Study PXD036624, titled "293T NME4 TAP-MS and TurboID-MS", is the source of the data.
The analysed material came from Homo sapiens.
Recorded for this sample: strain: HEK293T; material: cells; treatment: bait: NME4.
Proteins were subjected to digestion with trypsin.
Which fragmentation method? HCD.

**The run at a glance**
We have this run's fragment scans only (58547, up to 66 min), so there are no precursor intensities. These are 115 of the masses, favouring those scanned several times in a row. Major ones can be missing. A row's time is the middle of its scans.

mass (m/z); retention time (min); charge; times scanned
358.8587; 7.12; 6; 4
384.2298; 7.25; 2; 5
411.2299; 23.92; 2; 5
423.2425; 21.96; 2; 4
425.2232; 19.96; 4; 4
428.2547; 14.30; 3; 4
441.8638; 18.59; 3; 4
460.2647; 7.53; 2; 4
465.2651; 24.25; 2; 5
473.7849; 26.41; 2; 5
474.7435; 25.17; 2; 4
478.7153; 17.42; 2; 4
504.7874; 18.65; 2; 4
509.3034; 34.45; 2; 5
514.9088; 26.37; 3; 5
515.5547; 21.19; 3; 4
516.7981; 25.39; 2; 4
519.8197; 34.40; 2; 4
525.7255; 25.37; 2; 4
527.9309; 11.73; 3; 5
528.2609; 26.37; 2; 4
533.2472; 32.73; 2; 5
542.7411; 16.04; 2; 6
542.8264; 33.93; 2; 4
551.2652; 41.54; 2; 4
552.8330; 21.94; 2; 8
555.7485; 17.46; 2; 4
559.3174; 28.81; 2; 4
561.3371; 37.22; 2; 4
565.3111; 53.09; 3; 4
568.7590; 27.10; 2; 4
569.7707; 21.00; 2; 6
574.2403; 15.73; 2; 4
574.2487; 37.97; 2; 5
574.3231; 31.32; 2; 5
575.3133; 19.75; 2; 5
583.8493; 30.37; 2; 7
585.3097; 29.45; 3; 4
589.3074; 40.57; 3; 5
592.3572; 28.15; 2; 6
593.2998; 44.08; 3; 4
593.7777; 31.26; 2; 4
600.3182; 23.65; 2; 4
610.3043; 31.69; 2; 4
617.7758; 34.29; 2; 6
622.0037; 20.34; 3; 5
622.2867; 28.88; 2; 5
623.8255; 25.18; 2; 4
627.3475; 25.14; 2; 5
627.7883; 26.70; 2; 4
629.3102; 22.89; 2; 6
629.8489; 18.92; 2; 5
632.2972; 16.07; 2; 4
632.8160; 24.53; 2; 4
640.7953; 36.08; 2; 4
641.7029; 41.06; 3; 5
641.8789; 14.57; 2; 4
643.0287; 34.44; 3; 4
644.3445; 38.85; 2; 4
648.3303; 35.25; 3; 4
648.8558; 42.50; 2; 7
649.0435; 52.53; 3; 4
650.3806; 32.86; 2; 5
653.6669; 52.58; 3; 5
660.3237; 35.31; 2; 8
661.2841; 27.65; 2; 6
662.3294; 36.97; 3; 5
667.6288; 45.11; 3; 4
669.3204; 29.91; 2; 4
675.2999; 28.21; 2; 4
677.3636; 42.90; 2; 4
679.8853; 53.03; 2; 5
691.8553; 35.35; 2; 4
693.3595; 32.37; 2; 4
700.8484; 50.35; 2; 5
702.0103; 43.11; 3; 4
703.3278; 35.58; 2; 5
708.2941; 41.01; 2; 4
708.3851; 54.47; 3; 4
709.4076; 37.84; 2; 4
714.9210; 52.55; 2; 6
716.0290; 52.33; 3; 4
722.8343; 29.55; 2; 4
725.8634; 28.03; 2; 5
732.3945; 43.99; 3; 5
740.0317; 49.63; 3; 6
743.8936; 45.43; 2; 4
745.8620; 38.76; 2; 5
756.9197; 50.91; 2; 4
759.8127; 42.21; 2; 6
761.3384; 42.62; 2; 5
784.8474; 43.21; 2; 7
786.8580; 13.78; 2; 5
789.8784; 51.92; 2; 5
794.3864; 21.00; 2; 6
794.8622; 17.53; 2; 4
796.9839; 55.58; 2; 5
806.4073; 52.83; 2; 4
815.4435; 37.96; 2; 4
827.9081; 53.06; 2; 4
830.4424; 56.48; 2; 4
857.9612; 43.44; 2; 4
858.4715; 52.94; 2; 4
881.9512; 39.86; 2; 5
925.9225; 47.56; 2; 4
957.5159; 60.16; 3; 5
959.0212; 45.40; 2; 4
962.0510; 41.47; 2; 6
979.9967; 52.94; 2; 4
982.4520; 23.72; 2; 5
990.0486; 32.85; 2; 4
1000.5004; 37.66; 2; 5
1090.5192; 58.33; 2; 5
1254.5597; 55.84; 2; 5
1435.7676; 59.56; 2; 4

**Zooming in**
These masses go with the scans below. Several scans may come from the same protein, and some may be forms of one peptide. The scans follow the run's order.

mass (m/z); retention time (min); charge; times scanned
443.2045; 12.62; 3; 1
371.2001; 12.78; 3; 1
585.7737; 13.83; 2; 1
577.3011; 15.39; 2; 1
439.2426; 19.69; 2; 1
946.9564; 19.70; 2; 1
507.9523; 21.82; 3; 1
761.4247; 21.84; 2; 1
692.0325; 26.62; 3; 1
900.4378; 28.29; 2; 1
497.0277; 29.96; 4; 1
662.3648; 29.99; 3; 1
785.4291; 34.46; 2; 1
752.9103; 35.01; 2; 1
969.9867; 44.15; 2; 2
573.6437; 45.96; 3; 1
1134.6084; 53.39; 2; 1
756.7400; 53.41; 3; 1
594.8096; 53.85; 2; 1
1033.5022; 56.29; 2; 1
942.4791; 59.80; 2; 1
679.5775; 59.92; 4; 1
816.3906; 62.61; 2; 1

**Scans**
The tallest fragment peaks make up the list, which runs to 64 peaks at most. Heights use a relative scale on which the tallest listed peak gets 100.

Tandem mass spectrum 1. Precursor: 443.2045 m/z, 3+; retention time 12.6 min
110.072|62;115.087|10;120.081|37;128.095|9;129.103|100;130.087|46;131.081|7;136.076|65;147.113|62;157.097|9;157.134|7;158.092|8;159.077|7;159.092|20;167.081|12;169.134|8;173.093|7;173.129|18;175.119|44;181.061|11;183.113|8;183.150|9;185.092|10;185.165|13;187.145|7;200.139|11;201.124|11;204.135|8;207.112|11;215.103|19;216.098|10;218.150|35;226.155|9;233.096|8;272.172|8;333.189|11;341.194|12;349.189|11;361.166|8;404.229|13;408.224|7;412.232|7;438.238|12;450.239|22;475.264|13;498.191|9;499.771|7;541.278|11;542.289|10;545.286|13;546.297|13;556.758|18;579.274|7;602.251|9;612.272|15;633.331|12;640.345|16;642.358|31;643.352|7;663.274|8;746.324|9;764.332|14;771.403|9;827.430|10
Ions assigned:
- 147.11: y1 +K
- 218.15: y2 +A
- 349.19: y3 +M
- 450.24: y4 +T
- 556.76: y9(2+)
- 216.10: b2 +SQ
- 602.25: b5 +DRD
- 129.10: y1-H2O
- 130.09: y1-NH3
- 200.14: y2-H2O
- 201.12: y2-NH3
- 612.27: y10-NH3(2+)
- 120.08: immonium F
Proposed sequence: SQDRDFETMAK
Match confidence: near certain
Competing matches: none
From: 12S rRNA N(4)-cytidine methyltransferase METTL15 (METTL15, A6NJ78) (or a close relative)

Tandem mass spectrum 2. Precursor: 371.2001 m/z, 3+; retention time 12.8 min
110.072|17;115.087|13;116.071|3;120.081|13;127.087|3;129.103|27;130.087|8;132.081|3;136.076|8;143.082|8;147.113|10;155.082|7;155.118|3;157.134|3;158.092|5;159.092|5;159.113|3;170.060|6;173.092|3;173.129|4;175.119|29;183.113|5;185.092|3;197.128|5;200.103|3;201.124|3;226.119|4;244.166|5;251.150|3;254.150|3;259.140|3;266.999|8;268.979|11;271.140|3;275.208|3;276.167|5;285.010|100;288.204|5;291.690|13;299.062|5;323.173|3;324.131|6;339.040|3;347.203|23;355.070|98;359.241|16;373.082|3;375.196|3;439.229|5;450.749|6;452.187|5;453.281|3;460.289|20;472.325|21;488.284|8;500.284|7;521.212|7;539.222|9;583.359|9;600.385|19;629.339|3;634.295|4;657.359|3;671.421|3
Ions assigned:
- 175.12: y1 +R
- 276.17: y2 +T
- 347.20: y3 +A
- 460.29: y4 +L
- 324.13: b3 +DAH
- 452.19: b4 +Q
- 539.22: b5 +S
- 158.09: y1-NH3
- 259.14: y2-NH3
- 521.21: b5-H2O
- 634.30: b6-H2O
- 110.07: immonium H
Proposed sequence: DAHQSLLATR
Match confidence: near certain
Competing matches: none
From: Pyruvate carboxylase, mitochondrial (PC, P11498)

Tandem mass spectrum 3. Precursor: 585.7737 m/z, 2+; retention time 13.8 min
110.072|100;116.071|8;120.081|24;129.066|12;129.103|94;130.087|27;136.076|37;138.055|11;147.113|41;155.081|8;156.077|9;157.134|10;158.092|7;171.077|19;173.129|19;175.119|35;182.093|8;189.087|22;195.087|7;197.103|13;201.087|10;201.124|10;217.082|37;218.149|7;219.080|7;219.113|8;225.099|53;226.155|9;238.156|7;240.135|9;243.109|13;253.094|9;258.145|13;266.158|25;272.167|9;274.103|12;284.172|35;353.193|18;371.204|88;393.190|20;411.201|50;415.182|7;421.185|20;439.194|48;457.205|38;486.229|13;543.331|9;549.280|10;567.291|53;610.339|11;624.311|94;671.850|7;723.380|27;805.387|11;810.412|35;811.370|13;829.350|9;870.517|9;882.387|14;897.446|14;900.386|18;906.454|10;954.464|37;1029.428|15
Ions assigned:
- 175.12: y1 +R
- 567.29: y5
- 624.31: y6 +G
- 723.38: y7 +V
- 810.41: y8 +S
- 897.45: y9 +S
- 954.46: y10 +G
- 217.08: b2 +TD
- 274.10: b3 +G
- 158.09: y1-NH3
- 549.28: y5-H2O
- 189.09: a2
- 120.08: immonium F
Proposed sequence: TDGSSVGGTFSR
Match confidence: near certain
Competing matches: none
From: U7 snRNA-associated Sm-like protein LSm11 (LSM11, P83369)

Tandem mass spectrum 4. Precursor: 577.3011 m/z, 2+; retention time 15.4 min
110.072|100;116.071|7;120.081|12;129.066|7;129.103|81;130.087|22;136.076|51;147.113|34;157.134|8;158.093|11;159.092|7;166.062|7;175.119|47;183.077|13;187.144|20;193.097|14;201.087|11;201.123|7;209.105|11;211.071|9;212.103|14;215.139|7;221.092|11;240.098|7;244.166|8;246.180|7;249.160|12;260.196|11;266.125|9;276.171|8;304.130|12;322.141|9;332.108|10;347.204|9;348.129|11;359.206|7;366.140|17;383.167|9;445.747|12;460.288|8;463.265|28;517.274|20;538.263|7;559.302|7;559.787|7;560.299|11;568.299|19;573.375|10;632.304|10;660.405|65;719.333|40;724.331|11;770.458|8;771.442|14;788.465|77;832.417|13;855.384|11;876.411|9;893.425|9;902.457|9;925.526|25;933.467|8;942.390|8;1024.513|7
Against scan 2, this peptide measures about 42.01 Da heavier. Recurring here: scan 2's y1, y2, y3 and y4. Moved by the same mass: that scan's b3 to 366.14.
Ions assigned:
- 175.12: y1 +R
- 276.17: y2 +T
- 347.20: y3 +A
- 460.29: y4 +L
- 573.38: y5 +L
- 660.41: y6 +S
- 788.47: y7 +Q
- 925.53: y8 +H
- 463.27: y8(2+)
- 366.14: b3 +(ac)-DAH
- 158.09: y1-NH3
- 770.46: y7-H2O
- 771.44: y7-NH3
- 211.07: b2-H2O
- 348.13: b3-H2O
- 201.09: a2
- 568.30: precursor-H2O(2+)
- 201.12: internal SL
- 209.11: internal AH
- 266.13: internal HQ
- 110.07: immonium H
Proposed sequence: (ac)-DAHQSLLATR
Match confidence: likely
Competing matches: none
From: Pyruvate carboxylase, mitochondrial (PC, P11498), if the peptide is right

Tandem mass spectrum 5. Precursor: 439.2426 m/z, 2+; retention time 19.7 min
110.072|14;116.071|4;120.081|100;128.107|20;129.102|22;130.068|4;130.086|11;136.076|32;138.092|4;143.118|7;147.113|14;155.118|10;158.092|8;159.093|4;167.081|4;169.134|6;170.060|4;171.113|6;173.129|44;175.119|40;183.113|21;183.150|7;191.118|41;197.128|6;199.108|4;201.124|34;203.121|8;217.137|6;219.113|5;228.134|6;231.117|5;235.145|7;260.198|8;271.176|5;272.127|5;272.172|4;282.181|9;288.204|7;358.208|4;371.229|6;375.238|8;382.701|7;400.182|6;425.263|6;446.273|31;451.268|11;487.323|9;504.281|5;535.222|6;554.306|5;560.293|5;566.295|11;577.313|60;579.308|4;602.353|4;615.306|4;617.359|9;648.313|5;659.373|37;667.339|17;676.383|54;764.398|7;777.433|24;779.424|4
Ions assigned:
- 147.11: y1 +K
- 260.20: y2 +L
- 487.32: y4 +VQ
- 602.35: y5 +D
- 659.37: y6 +G
- 219.11: b2 +AF
- 129.10: y1-H2O
- 130.09: y1-NH3
- 371.23: y3-NH3
- 191.12: a2
- 272.13: internal GDV
- 400.18: internal GDVQ
- 120.08: immonium F
Proposed sequence: AFGDVQLK
Match confidence: near certain
Competing matches: none
From: [Pyruvate dehydrogenase [acetyl-transferring]]-phosphatase 2, mitochondrial (PDP2, Q9P2J9)
Likely also present: VTVMASLR [z=2] - y1 175.12, b2 201.12, y2 288.20, y3 375.24, y4 446.27, y5 577.31, y6 676.38, y7 777.43

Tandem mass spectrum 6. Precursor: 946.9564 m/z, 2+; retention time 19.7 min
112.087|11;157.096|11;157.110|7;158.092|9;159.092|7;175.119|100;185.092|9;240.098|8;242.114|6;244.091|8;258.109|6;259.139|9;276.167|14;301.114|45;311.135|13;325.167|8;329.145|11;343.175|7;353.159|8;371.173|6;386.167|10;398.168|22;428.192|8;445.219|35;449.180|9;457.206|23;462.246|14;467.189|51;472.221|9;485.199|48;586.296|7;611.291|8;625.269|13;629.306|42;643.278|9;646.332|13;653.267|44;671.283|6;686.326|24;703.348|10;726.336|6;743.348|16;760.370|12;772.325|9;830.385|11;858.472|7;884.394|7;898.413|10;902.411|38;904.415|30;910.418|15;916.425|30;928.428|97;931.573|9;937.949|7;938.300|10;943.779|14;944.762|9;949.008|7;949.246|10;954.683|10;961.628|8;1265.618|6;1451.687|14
Ions assigned:
- 858.47: y7
- 1265.62: y10 +YED
- 1451.69: y12 +GE
- 726.34: y12(2+)
- 258.11: b2 +EQ
- 329.15: b3 +A
- 240.10: b2-H2O
- 311.14: b3-H2O
- 937.95: precursor-H2O(2+)
- 112.09: immonium R-NH3
Proposed sequence: EQAIGEYEDLRAENQK
Match confidence: very likely
Competing matches: none
From: Shootin-1 (SHTN1, A0MZ66)

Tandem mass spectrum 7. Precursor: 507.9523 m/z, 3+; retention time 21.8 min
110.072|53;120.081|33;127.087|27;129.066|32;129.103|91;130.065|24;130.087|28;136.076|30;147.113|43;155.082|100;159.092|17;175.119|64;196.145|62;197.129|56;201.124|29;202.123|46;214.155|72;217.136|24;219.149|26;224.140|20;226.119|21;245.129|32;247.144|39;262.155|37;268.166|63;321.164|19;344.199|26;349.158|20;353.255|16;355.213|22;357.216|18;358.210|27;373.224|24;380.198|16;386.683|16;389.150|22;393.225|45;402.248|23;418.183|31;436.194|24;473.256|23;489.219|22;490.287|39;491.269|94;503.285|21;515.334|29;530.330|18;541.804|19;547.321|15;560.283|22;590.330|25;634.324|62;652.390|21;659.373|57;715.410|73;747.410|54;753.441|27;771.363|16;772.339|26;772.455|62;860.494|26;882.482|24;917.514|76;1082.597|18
Ions assigned:
- 175.12: y1 +R
- 402.25: y3 +VQ
- 515.33: y4 +L
- 652.39: y5 +H
- 753.44: y6 +T
- 882.48: y7 +E
- 1082.60: y9 +SL
- 541.80: y9(2+)
- 590.33: y10(2+) +P
- 224.14: b2-H2O
- 214.16: a2
- 110.07: immonium H
Proposed sequence: QITPSLETHLVQR
Match confidence: near certain
Competing matches: none
From: 5-taurinomethyluridine-[tRNA] synthase subunit MTO1, mitochondrial (MTO1, Q9Y2Z2)

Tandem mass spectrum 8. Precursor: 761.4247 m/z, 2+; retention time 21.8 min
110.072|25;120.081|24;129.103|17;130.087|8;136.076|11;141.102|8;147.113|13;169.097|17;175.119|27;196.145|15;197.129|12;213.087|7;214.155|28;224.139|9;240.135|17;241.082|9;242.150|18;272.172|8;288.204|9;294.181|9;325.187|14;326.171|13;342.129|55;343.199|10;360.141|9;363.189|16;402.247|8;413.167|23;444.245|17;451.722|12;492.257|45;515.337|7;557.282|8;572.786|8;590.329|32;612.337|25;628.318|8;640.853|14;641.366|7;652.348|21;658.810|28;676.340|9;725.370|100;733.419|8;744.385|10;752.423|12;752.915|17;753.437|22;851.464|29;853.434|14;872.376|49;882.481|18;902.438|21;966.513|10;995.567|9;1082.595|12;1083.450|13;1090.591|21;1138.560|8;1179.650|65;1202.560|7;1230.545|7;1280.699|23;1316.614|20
Same neutral mass as scan 7, in a different charge state and at about the same time. Recurring here: that scan's y1, y3, y6, y7, y9 and y10(2+).
Ions assigned:
- 175.12: y1 +R
- 402.25: y3 +VQ
- 753.44: y6 +THL
- 882.48: y7 +E
- 995.57: y8 +L
- 1082.60: y9 +S
- 1179.65: y10 +P
- 590.33: y10(2+)
- 1280.70: y11 +T
- 640.85: y11(2+)
- 242.15: b2 +QI
- 343.20: b3 +T
- 224.14: b2-H2O
- 325.19: b3-H2O
- 326.17: b3-NH3
- 853.43: b8-NH3
- 214.16: a2
- 752.42: precursor-H2O(2+)
- 752.92: precursor-NH3(2+)
- 110.07: immonium H
Proposed sequence: QITPSLETHLVQR
Match confidence: near certain
Competing matches: none
From: 5-taurinomethyluridine-[tRNA] synthase subunit MTO1, mitochondrial (MTO1, Q9Y2Z2)

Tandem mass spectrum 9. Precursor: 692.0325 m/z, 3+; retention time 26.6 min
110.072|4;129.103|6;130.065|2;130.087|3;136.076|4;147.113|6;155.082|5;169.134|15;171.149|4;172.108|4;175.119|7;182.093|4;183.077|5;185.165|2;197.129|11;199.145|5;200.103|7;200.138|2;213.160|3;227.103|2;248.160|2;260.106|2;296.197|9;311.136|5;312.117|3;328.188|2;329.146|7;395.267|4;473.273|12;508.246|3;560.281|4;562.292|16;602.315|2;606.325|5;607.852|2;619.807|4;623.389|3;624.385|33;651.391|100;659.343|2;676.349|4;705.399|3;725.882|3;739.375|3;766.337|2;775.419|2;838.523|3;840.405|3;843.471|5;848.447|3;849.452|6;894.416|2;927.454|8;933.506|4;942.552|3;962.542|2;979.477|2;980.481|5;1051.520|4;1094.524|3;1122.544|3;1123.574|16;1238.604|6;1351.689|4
Ions assigned:
- 147.11: y1 +K
- 248.16: y2 +T
- 473.27: y4 +PQ
- 602.32: y5 +E
- 739.38: y6 +H
- 927.45: y8 +ST
- 1123.57: y10 +PV
- 562.29: y10(2+)
- 1238.60: y11 +D
- 619.81: y11(2+)
- 1351.69: y12 +L
- 676.35: y12(2+)
- 725.88: y13(2+) +V
- 775.42: y14(2+) +V
- 200.10: b2 +QA
- 329.15: b3 +E
- 129.10: y1-H2O
- 130.09: y1-NH3
- 182.09: b2-H2O
- 183.08: b2-NH3
- 311.14: b3-H2O
- 312.12: b3-NH3
- 508.25: b5-NH3
- 606.33: b6-H2O
- 705.40: b7-H2O
- 933.51: b9-H2O
- 172.11: a2
- 296.20: internal PVV
- 328.19: internal VLD
- 395.27: internal PVVV
- 110.07: immonium H
Proposed sequence: QAEPVVVLDPVSTHEPQTK
Match confidence: near certain
Competing matches: none
From: Shootin-1 (SHTN1, A0MZ66)

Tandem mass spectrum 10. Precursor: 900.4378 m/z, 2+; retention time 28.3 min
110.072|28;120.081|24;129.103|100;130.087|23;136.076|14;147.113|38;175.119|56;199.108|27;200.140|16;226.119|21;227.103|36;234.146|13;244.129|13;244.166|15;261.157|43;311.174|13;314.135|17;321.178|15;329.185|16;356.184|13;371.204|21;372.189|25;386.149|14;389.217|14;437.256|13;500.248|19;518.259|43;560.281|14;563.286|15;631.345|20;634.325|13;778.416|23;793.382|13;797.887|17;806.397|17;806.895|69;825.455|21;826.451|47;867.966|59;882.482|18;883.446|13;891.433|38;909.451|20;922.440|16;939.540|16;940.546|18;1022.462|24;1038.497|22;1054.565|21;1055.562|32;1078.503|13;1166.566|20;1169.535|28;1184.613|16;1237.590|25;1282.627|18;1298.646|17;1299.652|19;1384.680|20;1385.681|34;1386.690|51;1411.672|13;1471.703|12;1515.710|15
Ions assigned:
- 147.11: y1 +K
- 261.16: y2 +N
- 389.22: y3 +Q
- 518.26: y4 +E
- 631.35: y5 +I
- 778.42: y6 +F
- 909.45: y7 +M
- 1038.50: y8 +E
- 1166.57: y9 +Q
- 1237.59: y10 +A
- 1384.68: y11 +F
- 1471.70: y12 +S
- 200.14: b2 +KA
- 329.19: b3 +E
- 563.29: b5 +SF
- 634.33: b6 +A
- 891.43: b8 +QE
- 1022.46: b9 +M
- 1169.54: b10 +F
- 1282.63: b11 +I
- 1411.67: b12 +E
- 129.10: y1-H2O
- 130.09: y1-NH3
- 244.13: y2-NH3
- 371.20: y3-H2O
- 372.19: y3-NH3
- 500.25: y4-H2O
- 311.17: b3-H2O
- 120.08: immonium F
Proposed sequence: KAESFAQEMFIEQNK
Match confidence: near certain
Competing matches: none
From: Shootin-1 (SHTN1, A0MZ66)

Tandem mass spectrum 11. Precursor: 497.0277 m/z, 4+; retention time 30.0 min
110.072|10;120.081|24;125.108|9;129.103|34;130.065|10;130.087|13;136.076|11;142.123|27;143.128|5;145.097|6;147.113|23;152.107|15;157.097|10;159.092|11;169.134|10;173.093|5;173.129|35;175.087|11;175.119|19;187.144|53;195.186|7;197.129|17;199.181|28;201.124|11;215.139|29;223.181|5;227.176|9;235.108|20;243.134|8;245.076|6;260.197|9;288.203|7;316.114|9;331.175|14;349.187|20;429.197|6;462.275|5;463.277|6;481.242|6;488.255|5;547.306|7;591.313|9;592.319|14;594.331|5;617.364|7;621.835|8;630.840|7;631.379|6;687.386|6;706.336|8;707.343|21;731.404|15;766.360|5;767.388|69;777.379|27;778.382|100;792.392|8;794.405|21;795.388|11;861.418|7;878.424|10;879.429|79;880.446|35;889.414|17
Ions assigned:
- 147.11: y1 +K
- 260.20: y2 +L
- 630.84: y10(2+)
- 687.39: y11(2+) +L
- 129.10: y1-H2O
- 130.09: y1-NH3
- 621.84: y10-H2O(2+)
- 481.24: b4-H2O
- 594.33: b5-H2O
Proposed sequence: QQLELLEEDKKELELK
Match confidence: very likely
Competing matches: none
From: Shootin-1 (SHTN1, A0MZ66)

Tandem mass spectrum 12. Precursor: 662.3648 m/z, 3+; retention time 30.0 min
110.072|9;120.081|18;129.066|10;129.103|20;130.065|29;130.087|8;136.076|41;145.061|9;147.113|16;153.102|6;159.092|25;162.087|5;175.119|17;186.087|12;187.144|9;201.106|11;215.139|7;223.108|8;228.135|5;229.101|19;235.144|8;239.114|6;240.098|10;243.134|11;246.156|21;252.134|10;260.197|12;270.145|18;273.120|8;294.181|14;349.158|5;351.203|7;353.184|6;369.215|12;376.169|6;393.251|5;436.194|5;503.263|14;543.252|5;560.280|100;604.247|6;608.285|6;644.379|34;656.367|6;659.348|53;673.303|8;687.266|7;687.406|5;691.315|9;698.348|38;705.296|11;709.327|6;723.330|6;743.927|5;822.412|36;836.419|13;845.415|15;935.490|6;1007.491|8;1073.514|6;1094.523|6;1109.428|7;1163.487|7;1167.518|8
Ions assigned:
- 147.11: y1 +K
- 260.20: y2 +L
- 743.93: y12(2+)
- 129.10: y1-H2O
- 130.09: y1-NH3
- 239.11: b2-H2O
- 240.10: b2-NH3
- 353.18: b3-NH3
- 656.37: precursor-H2O(3+)
Proposed sequence: QQLELLEEDKKELELK
Match confidence: toss-up
Competing matches: none
From: Shootin-1 (SHTN1, A0MZ66), if the peptide is right
Likely also present: FNQVLDQFGEK [z=2] - y6 723.33, y7 836.42, b7 845.42, y8 935.49

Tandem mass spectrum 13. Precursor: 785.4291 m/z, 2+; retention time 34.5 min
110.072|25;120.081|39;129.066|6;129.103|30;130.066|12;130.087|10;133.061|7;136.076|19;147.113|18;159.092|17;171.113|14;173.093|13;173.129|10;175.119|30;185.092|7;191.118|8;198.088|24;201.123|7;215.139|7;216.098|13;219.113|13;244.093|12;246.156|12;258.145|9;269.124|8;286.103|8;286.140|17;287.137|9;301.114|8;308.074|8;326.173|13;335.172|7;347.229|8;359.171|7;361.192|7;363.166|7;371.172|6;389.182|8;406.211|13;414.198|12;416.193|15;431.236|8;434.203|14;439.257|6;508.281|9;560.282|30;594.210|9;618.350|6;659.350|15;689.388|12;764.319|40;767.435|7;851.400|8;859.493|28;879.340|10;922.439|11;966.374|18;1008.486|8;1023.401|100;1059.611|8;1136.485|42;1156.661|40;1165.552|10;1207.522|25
Ions assigned:
- 147.11: y1 +K
- 618.35: y5
- 689.39: y6 +A
- 859.49: y8 +GL
- 1059.61: y10 +SI
- 1156.66: y11 +P
- 171.11: b2 +LG
- 286.14: b3 +D
- 414.20: b4 +Q
- 129.10: y1-H2O
- 130.09: y1-NH3
- 258.15: a3
Proposed sequence: LGDQPSIGLAQTLEK
Match confidence: near certain
Competing matches: none
From: 5-taurinomethyluridine-[tRNA] synthase subunit MTO1, mitochondrial (MTO1, Q9Y2Z2)

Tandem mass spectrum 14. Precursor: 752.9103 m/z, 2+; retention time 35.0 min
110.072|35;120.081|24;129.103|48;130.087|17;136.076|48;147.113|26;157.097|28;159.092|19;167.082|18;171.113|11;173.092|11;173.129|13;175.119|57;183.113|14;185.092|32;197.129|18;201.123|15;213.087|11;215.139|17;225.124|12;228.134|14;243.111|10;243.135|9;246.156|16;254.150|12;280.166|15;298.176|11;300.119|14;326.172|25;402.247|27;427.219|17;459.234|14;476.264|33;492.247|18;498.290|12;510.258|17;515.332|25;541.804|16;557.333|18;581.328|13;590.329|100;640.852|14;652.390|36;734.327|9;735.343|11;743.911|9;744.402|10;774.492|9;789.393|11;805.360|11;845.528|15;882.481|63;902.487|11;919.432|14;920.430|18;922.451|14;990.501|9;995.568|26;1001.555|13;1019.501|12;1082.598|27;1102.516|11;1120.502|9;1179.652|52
Compared with scan 8, this peptide measures about 17.03 Da lighter. Recurring here: that scan's y1, y3, y7, y8, y9, y10, y10(2+) and y11(2+). Moved by the same mass: scan 8's b2 to 225.12, b3 to 326.17.
Ions assigned:
- 175.12: y1 +R
- 402.25: y3 +VQ
- 515.33: y4 +L
- 652.39: y5 +H
- 882.48: y7 +ET
- 995.57: y8 +L
- 498.29: y8(2+)
- 1082.60: y9 +S
- 541.80: y9(2+)
- 1179.65: y10 +P
- 590.33: y10(2+)
- 640.85: y11(2+) +T
- 225.12: b2 +(pyro)-QI
- 326.17: b3 +T
- 510.26: b5 +PS
- 990.50: b9
- 581.33: y10-H2O(2+)
- 492.25: b5-H2O
- 197.13: a2
- 298.18: a3
- 743.91: precursor-H2O(2+)
- 744.40: precursor-NH3(2+)
- 157.10: internal PS-CO
- 167.08: internal PS-H2O
- 173.13: internal SL-CO
- 183.11: internal SL-H2O
- 185.09: internal PS
- 201.12: internal SL
- 215.14: internal IT
- 228.13: internal VQ
- 243.14: internal LE
- 427.22: internal PSLE
- 110.07: immonium H
Proposed sequence: (pyro)-QITPSLETHLVQR
Match confidence: near certain
Competing matches: none
From: 5-taurinomethyluridine-[tRNA] synthase subunit MTO1, mitochondrial (MTO1, Q9Y2Z2)

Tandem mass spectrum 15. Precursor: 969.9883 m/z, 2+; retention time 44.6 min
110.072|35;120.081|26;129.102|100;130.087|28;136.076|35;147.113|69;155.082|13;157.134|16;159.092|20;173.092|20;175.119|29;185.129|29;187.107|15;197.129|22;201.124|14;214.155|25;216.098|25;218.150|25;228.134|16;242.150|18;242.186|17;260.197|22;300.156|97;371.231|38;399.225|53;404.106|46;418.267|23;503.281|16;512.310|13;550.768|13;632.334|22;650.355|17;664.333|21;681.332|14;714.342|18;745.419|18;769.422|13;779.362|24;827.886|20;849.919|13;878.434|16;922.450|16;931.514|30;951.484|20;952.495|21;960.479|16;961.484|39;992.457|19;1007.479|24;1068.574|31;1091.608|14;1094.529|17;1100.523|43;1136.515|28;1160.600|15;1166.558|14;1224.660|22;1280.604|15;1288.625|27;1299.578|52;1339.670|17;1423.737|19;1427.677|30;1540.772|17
Ions assigned:
- 147.11: y1 +K
- 218.15: y2 +A
- 418.27: y4 +SL
- 664.33: y6 +MD
- 779.36: y7 +D
- 878.43: y8 +V
- 1007.48: y9 +E
- 1136.52: y10 +E
- 1299.58: y11 +Y
- 1427.68: y12 +K
- 714.34: y12(2+)
- 1540.77: y13 +L
- 185.13: b2 +AL
- 300.16: b3 +D
- 399.23: b4 +V
- 512.31: b5 +L
- 129.10: y1-H2O
- 130.09: y1-NH3
- 201.12: y2-NH3
- 157.13: a2
- 371.23: a4
- 961.48: precursor-NH3(2+)
- 242.19: internal LK
- 136.08: immonium Y
Proposed sequence: ALDVLKYEEVDMDSLAK
Match confidence: near certain
Competing matches: none
From: 5-taurinomethyluridine-[tRNA] synthase subunit MTO1, mitochondrial (MTO1, Q9Y2Z2)

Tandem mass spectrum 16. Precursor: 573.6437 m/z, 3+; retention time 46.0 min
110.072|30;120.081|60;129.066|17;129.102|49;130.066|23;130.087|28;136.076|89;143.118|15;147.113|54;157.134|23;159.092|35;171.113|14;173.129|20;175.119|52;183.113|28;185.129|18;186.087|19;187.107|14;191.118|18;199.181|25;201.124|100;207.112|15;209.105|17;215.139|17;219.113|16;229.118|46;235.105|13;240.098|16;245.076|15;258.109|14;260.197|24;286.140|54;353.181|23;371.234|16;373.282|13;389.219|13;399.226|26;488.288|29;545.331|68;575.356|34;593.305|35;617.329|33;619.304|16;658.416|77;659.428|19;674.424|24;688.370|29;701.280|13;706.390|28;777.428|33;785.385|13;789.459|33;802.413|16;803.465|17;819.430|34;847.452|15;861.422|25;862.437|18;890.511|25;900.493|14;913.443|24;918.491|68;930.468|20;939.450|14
Ions assigned:
- 147.11: y1 +K
- 260.20: y2 +I
- 373.28: y3 +L
- 545.33: y5 +GD
- 658.42: y6 +L
- 789.46: y7 +M
- 389.22: b3 +(+26)-KAY
- 488.29: b4 +V
- 617.33: b5 +E
- 688.37: b6 +A
- 802.41: b7 +N
- 930.47: b8 +Q
- 129.10: y1-H2O
- 130.09: y1-NH3
- 900.49: y8-NH3
- 785.39: b7-NH3
- 913.44: b8-NH3
- 286.14: internal LGD
- 399.23: internal LGDL
- 136.08: immonium Y
Proposed sequence: (+26)-KAYVEANQMLGDLIK
Match confidence: toss-up
Competing matches: none
From: Pyruvate carboxylase, mitochondrial (PC, P11498), if the peptide is right

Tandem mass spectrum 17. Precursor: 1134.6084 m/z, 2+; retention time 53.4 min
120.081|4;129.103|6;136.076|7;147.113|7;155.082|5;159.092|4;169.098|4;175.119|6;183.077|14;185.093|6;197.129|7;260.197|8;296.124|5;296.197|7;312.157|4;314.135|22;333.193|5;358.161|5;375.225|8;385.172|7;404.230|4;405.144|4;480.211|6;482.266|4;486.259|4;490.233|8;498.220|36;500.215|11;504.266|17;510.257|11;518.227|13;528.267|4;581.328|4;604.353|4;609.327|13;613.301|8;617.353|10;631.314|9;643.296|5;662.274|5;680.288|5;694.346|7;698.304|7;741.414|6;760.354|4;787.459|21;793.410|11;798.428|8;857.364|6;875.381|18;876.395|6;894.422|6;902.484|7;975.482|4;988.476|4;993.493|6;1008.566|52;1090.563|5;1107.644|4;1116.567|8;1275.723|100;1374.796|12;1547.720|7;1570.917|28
Ions assigned:
- 175.12: y1 +R
- 741.41: y7
- 798.43: y8 +G
- 1008.57: y10 +PI
- 1107.64: y11 +V
- 1275.72: y13 +PA
- 1374.80: y14 +V
- 1570.92: y16 +PV
- 385.17: b4
- 698.30: b7 +PTD
- 894.42: b9 +PV
- 993.49: b10 +V
- 581.33: y12-NH3(2+)
- 183.08: b2-H2O
- 680.29: b7-H2O
- 975.48: b10-H2O
- 155.08: internal GP
- 169.10: internal PA
- 185.09: internal SP
- 197.13: internal PV
- 296.12: internal PTD-H2O
- 296.20: internal PVV
- 312.16: internal DPV
- 314.14: internal PTD
- 498.22: internal PSPTD
- 510.26: internal PTDPV
- 609.33: internal PTDPVV
- 120.08: immonium F
Proposed sequence: (ac)-ASPSPTDPVVPAVPIGPPPAGFR
Match confidence: long shot
Competing matches: none
From: Pyruvate carboxylase, mitochondrial (PC, P11498), if the peptide is right

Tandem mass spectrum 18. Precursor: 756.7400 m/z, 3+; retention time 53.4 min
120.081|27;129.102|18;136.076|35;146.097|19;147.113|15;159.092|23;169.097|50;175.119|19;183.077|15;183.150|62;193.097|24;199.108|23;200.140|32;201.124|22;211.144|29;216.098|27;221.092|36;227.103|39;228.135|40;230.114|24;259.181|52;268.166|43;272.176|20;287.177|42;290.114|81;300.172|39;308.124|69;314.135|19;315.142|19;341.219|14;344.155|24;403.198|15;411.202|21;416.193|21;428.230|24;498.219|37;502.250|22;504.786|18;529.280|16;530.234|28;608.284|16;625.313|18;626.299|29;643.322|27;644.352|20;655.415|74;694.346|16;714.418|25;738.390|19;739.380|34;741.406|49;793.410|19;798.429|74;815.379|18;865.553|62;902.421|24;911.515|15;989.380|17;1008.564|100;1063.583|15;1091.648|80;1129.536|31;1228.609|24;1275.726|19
Ions assigned:
- 175.12: y1 +R
- 644.35: y6
- 741.41: y7 +P
- 798.43: y8 +G
- 911.52: y9 +I
- 1008.56: y10 +P
- 504.79: y10(2+)
- 1275.73: y13 +PAV
- 183.08: b2-H2O
- 120.08: immonium F
Proposed sequence: (ac)-ASPSPTDPVVPAVPIGPPPAGFR
Match confidence: long shot
Competing matches: none
From: Pyruvate carboxylase, mitochondrial (PC, P11498), if the peptide is right

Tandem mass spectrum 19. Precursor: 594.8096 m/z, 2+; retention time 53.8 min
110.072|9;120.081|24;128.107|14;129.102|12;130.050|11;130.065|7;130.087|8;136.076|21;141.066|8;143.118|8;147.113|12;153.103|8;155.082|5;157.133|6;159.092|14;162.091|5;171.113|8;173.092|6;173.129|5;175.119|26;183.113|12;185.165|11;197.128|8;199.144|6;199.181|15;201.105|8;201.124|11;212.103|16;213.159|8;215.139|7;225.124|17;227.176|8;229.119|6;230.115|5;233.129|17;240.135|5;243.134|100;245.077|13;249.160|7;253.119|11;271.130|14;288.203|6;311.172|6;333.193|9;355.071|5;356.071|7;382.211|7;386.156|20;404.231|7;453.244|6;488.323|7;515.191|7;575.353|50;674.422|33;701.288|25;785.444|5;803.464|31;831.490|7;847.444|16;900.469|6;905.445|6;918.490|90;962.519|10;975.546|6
Ions assigned: none
Proposed sequence: none found

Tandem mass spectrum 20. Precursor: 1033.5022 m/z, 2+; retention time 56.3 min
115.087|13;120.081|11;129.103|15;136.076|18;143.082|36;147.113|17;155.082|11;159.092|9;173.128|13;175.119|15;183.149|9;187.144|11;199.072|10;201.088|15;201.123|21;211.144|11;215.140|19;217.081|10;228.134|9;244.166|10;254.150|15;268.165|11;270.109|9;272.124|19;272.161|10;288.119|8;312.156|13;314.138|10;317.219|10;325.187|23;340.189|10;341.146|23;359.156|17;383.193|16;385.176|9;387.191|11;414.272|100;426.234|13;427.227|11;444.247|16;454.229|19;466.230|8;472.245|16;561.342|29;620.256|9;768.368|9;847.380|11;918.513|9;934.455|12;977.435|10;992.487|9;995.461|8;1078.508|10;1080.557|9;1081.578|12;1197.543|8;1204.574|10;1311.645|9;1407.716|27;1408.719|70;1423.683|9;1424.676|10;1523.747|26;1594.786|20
Ions assigned:
- 147.11: y1 +K
- 317.22: y3 +GL
- 414.27: y4 +P
- 561.34: y5 +F
- 1311.65: y11
- 1408.72: y12 +P
- 1523.75: y13 +D
- 1594.79: y14 +A
- 143.08: b2 +AA
- 272.12: b3 +E
- 359.16: b4 +S
- 472.25: b5 +L
- 129.10: y1-H2O
- 341.15: b4-H2O
- 454.23: b5-H2O
- 115.09: a2
- 444.25: a5
- 155.08: internal PG
- 173.13: internal SL-CO
- 199.07: internal ES-H2O
- 201.09: internal AE
- 201.12: internal SL
- 217.08: internal ES
- 254.15: internal SLA-H2O
- 268.17: internal PGL
- 270.11: internal AES-H2O
- 272.16: internal SLA
- 288.12: internal AES
- 314.14: internal DPT
- 387.19: internal SLAD
- 620.26: internal PTEYE
- 120.08: immonium F
- 136.08: immonium Y
Proposed sequence: AAESLADPTEYEN(deam)LFPGLK
Match confidence: likely
Competing matches: none
From: Coatomer subunit beta' (COPB2, P35606), if the peptide is right

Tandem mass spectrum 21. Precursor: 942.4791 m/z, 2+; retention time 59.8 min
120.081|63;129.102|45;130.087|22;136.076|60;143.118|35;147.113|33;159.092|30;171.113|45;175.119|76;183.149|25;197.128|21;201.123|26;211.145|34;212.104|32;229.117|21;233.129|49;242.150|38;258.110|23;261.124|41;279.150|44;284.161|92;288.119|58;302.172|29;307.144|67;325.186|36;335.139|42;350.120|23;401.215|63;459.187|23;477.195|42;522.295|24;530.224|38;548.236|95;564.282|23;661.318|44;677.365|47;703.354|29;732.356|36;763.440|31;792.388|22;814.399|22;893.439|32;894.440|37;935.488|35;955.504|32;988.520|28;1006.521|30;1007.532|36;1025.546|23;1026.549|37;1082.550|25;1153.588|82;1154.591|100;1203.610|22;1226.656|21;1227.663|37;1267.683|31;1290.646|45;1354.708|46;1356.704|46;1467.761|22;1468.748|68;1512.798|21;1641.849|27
Ions assigned:
- 147.11: y1 +K
- 522.30: y4 +FVE
- 763.44: y7 +GAL
- 261.12: b2 +(+26)-AY
- 477.20: b4 +SE
- 548.24: b5 +A
- 661.32: b6 +L
- 732.36: b7 +A
- 129.10: y1-H2O
- 130.09: y1-NH3
- 459.19: b4-H2O
- 530.22: b5-H2O
- 233.13: a2
- 242.15: internal GAL
- 288.12: internal SEA
- 120.08: immonium F
- 136.08: immonium Y
Proposed sequence: (+26)-AYSEALAAFGNGALFVEK
Match confidence: toss-up
Competing matches: none
From: Pyruvate carboxylase, mitochondrial (PC, P11498), if the peptide is right

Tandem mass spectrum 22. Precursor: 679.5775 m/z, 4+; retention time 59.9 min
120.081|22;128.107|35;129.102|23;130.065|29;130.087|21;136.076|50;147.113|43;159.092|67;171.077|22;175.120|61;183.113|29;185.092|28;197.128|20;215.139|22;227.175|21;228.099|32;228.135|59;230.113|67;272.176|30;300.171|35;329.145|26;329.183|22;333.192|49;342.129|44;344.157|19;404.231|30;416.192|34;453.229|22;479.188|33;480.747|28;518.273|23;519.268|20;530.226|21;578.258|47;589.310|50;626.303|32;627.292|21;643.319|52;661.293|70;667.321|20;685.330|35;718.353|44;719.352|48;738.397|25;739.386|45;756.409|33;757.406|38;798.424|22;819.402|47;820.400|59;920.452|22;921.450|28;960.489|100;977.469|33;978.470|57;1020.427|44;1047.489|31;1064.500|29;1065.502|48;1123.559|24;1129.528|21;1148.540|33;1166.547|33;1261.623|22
Ions assigned:
- 147.11: y1 +K
- 960.49: y8
- 480.75: y8(2+)
- 1123.56: y9 +Y
- 479.19: b4
- 578.26: b5 +V
- 1020.43: b9
- 129.10: y1-H2O
- 130.09: y1-NH3
- 661.29: b6-H2O
- 230.11: internal SAA
- 342.13: internal PED
- 667.32: internal PDVFAH
- 120.08: immonium F
- 136.08: immonium Y
Proposed sequence: (+26)-HGEEVTPEDVLSAAMYPDVFAHFK
Match confidence: long shot
Competing matches: none
From: Pyruvate carboxylase, mitochondrial (PC, P11498), if the peptide is right

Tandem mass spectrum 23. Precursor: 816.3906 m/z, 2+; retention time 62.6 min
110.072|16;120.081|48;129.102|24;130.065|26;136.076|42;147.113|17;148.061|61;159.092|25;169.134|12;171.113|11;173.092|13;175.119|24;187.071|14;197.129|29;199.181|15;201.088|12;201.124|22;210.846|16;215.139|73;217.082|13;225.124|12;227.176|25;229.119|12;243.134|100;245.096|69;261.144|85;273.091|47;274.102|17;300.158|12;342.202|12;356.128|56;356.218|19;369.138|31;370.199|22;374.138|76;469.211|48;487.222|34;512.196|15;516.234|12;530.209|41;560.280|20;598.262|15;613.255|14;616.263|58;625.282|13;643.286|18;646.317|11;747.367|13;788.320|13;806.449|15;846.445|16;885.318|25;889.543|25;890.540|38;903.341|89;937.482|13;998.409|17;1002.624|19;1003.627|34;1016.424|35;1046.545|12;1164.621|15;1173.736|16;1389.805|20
Ions assigned:
- 148.06: y1 +E
- 261.14: y2 +I
- 273.09: b2 +(+26)-DM
- 374.14: b3 +T
- 487.22: b4 +L
- 616.26: b5 +E
- 788.32: b7 +GD
- 903.34: b8 +D
- 1016.42: b9 +L
- 243.13: y2-H2O
- 356.13: b3-H2O
- 469.21: b4-H2O
- 998.41: b9-H2O
- 245.10: a2
- 187.07: internal EG
- 197.13: internal TL-H2O
- 199.18: internal LI-CO
- 201.12: internal DL-CO
- 215.14: internal TL
- 227.18: internal LI
- 229.12: internal DL
- 300.16: internal LEG
- 342.20: internal DLI
- 356.22: internal ILE
Proposed sequence: (+26)-DMTLEGDDLILEIE
Match confidence: very likely
Competing matches: none
From: Pyruvate carboxylase, mitochondrial (PC, P11498)

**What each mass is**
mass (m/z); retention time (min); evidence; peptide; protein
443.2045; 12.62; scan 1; SQDRDFETMAK; METTL15 (or a close relative)
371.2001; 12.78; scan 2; DAHQSLLATR; PC
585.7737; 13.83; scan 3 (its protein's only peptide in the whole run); TDGSSVGGTFSR; LSM11 (rests on one peptide)
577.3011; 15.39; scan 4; (ac)-DAHQSLLATR (uncertain); PC, if the peptide is right
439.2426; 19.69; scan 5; AFGDVQLK; PDP2
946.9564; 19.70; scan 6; EQAIGEYEDLRAENQK; SHTN1
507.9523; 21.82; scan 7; QITPSLETHLVQR; MTO1
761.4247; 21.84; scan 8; QITPSLETHLVQR; MTO1
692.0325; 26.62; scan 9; QAEPVVVLDPVSTHEPQTK; SHTN1
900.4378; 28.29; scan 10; KAESFAQEMFIEQNK; SHTN1
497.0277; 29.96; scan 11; QQLELLEEDKKELELK; SHTN1
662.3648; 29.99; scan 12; QQLELLEEDKKELELK (uncertain); SHTN1, if the peptide is right
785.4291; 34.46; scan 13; LGDQPSIGLAQTLEK; MTO1
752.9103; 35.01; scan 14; (pyro)-QITPSLETHLVQR; MTO1
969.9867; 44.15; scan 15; ALDVLKYEEVDMDSLAK; MTO1
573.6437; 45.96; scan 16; (+26)-KAYVEANQMLGDLIK (only a guess); PC, if the peptide is right
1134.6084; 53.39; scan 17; (ac)-ASPSPTDPVVPAVPIGPPPAGFR (only a guess); PC, if the peptide is right
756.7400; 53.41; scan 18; (ac)-ASPSPTDPVVPAVPIGPPPAGFR (only a guess); PC, if the peptide is right
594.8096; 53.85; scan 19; unassigned; -
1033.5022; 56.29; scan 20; AAESLADPTEYEN(deam)LFPGLK (uncertain); COPB2, if the peptide is right
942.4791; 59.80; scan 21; (+26)-AYSEALAAFGNGALFVEK (only a guess); PC, if the peptide is right
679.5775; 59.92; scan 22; (+26)-HGEEVTPEDVLSAAMYPDVFAHFK (only a guess); PC, if the peptide is right
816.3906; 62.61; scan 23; (+26)-DMTLEGDDLILEIE; PC

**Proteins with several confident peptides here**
- Scans 2 and 23: 2 peptides of Pyruvate carboxylase, mitochondrial (PC, P11498). These scans cover residues 572-581 and 1165-1178 of its 1178 residues. Scans 4, 16, 17, 18, 21 and 22 may belong here too.
- Scans 6, 9, 10 and 11: 4 peptides of Shootin-1 (SHTN1, A0MZ66). These scans cover residues 18-33, 230-244, 308-323 and 575-593 of its 631 residues. Scan 12 may belong here too.
- Scans 7, 8, 13, 14 and 15: 3 peptides of 5-taurinomethyluridine-[tRNA] synthase subunit MTO1, mitochondrial (MTO1, Q9Y2Z2). These scans cover residues 213-227, 414-426 and 572-588 of its 717 residues.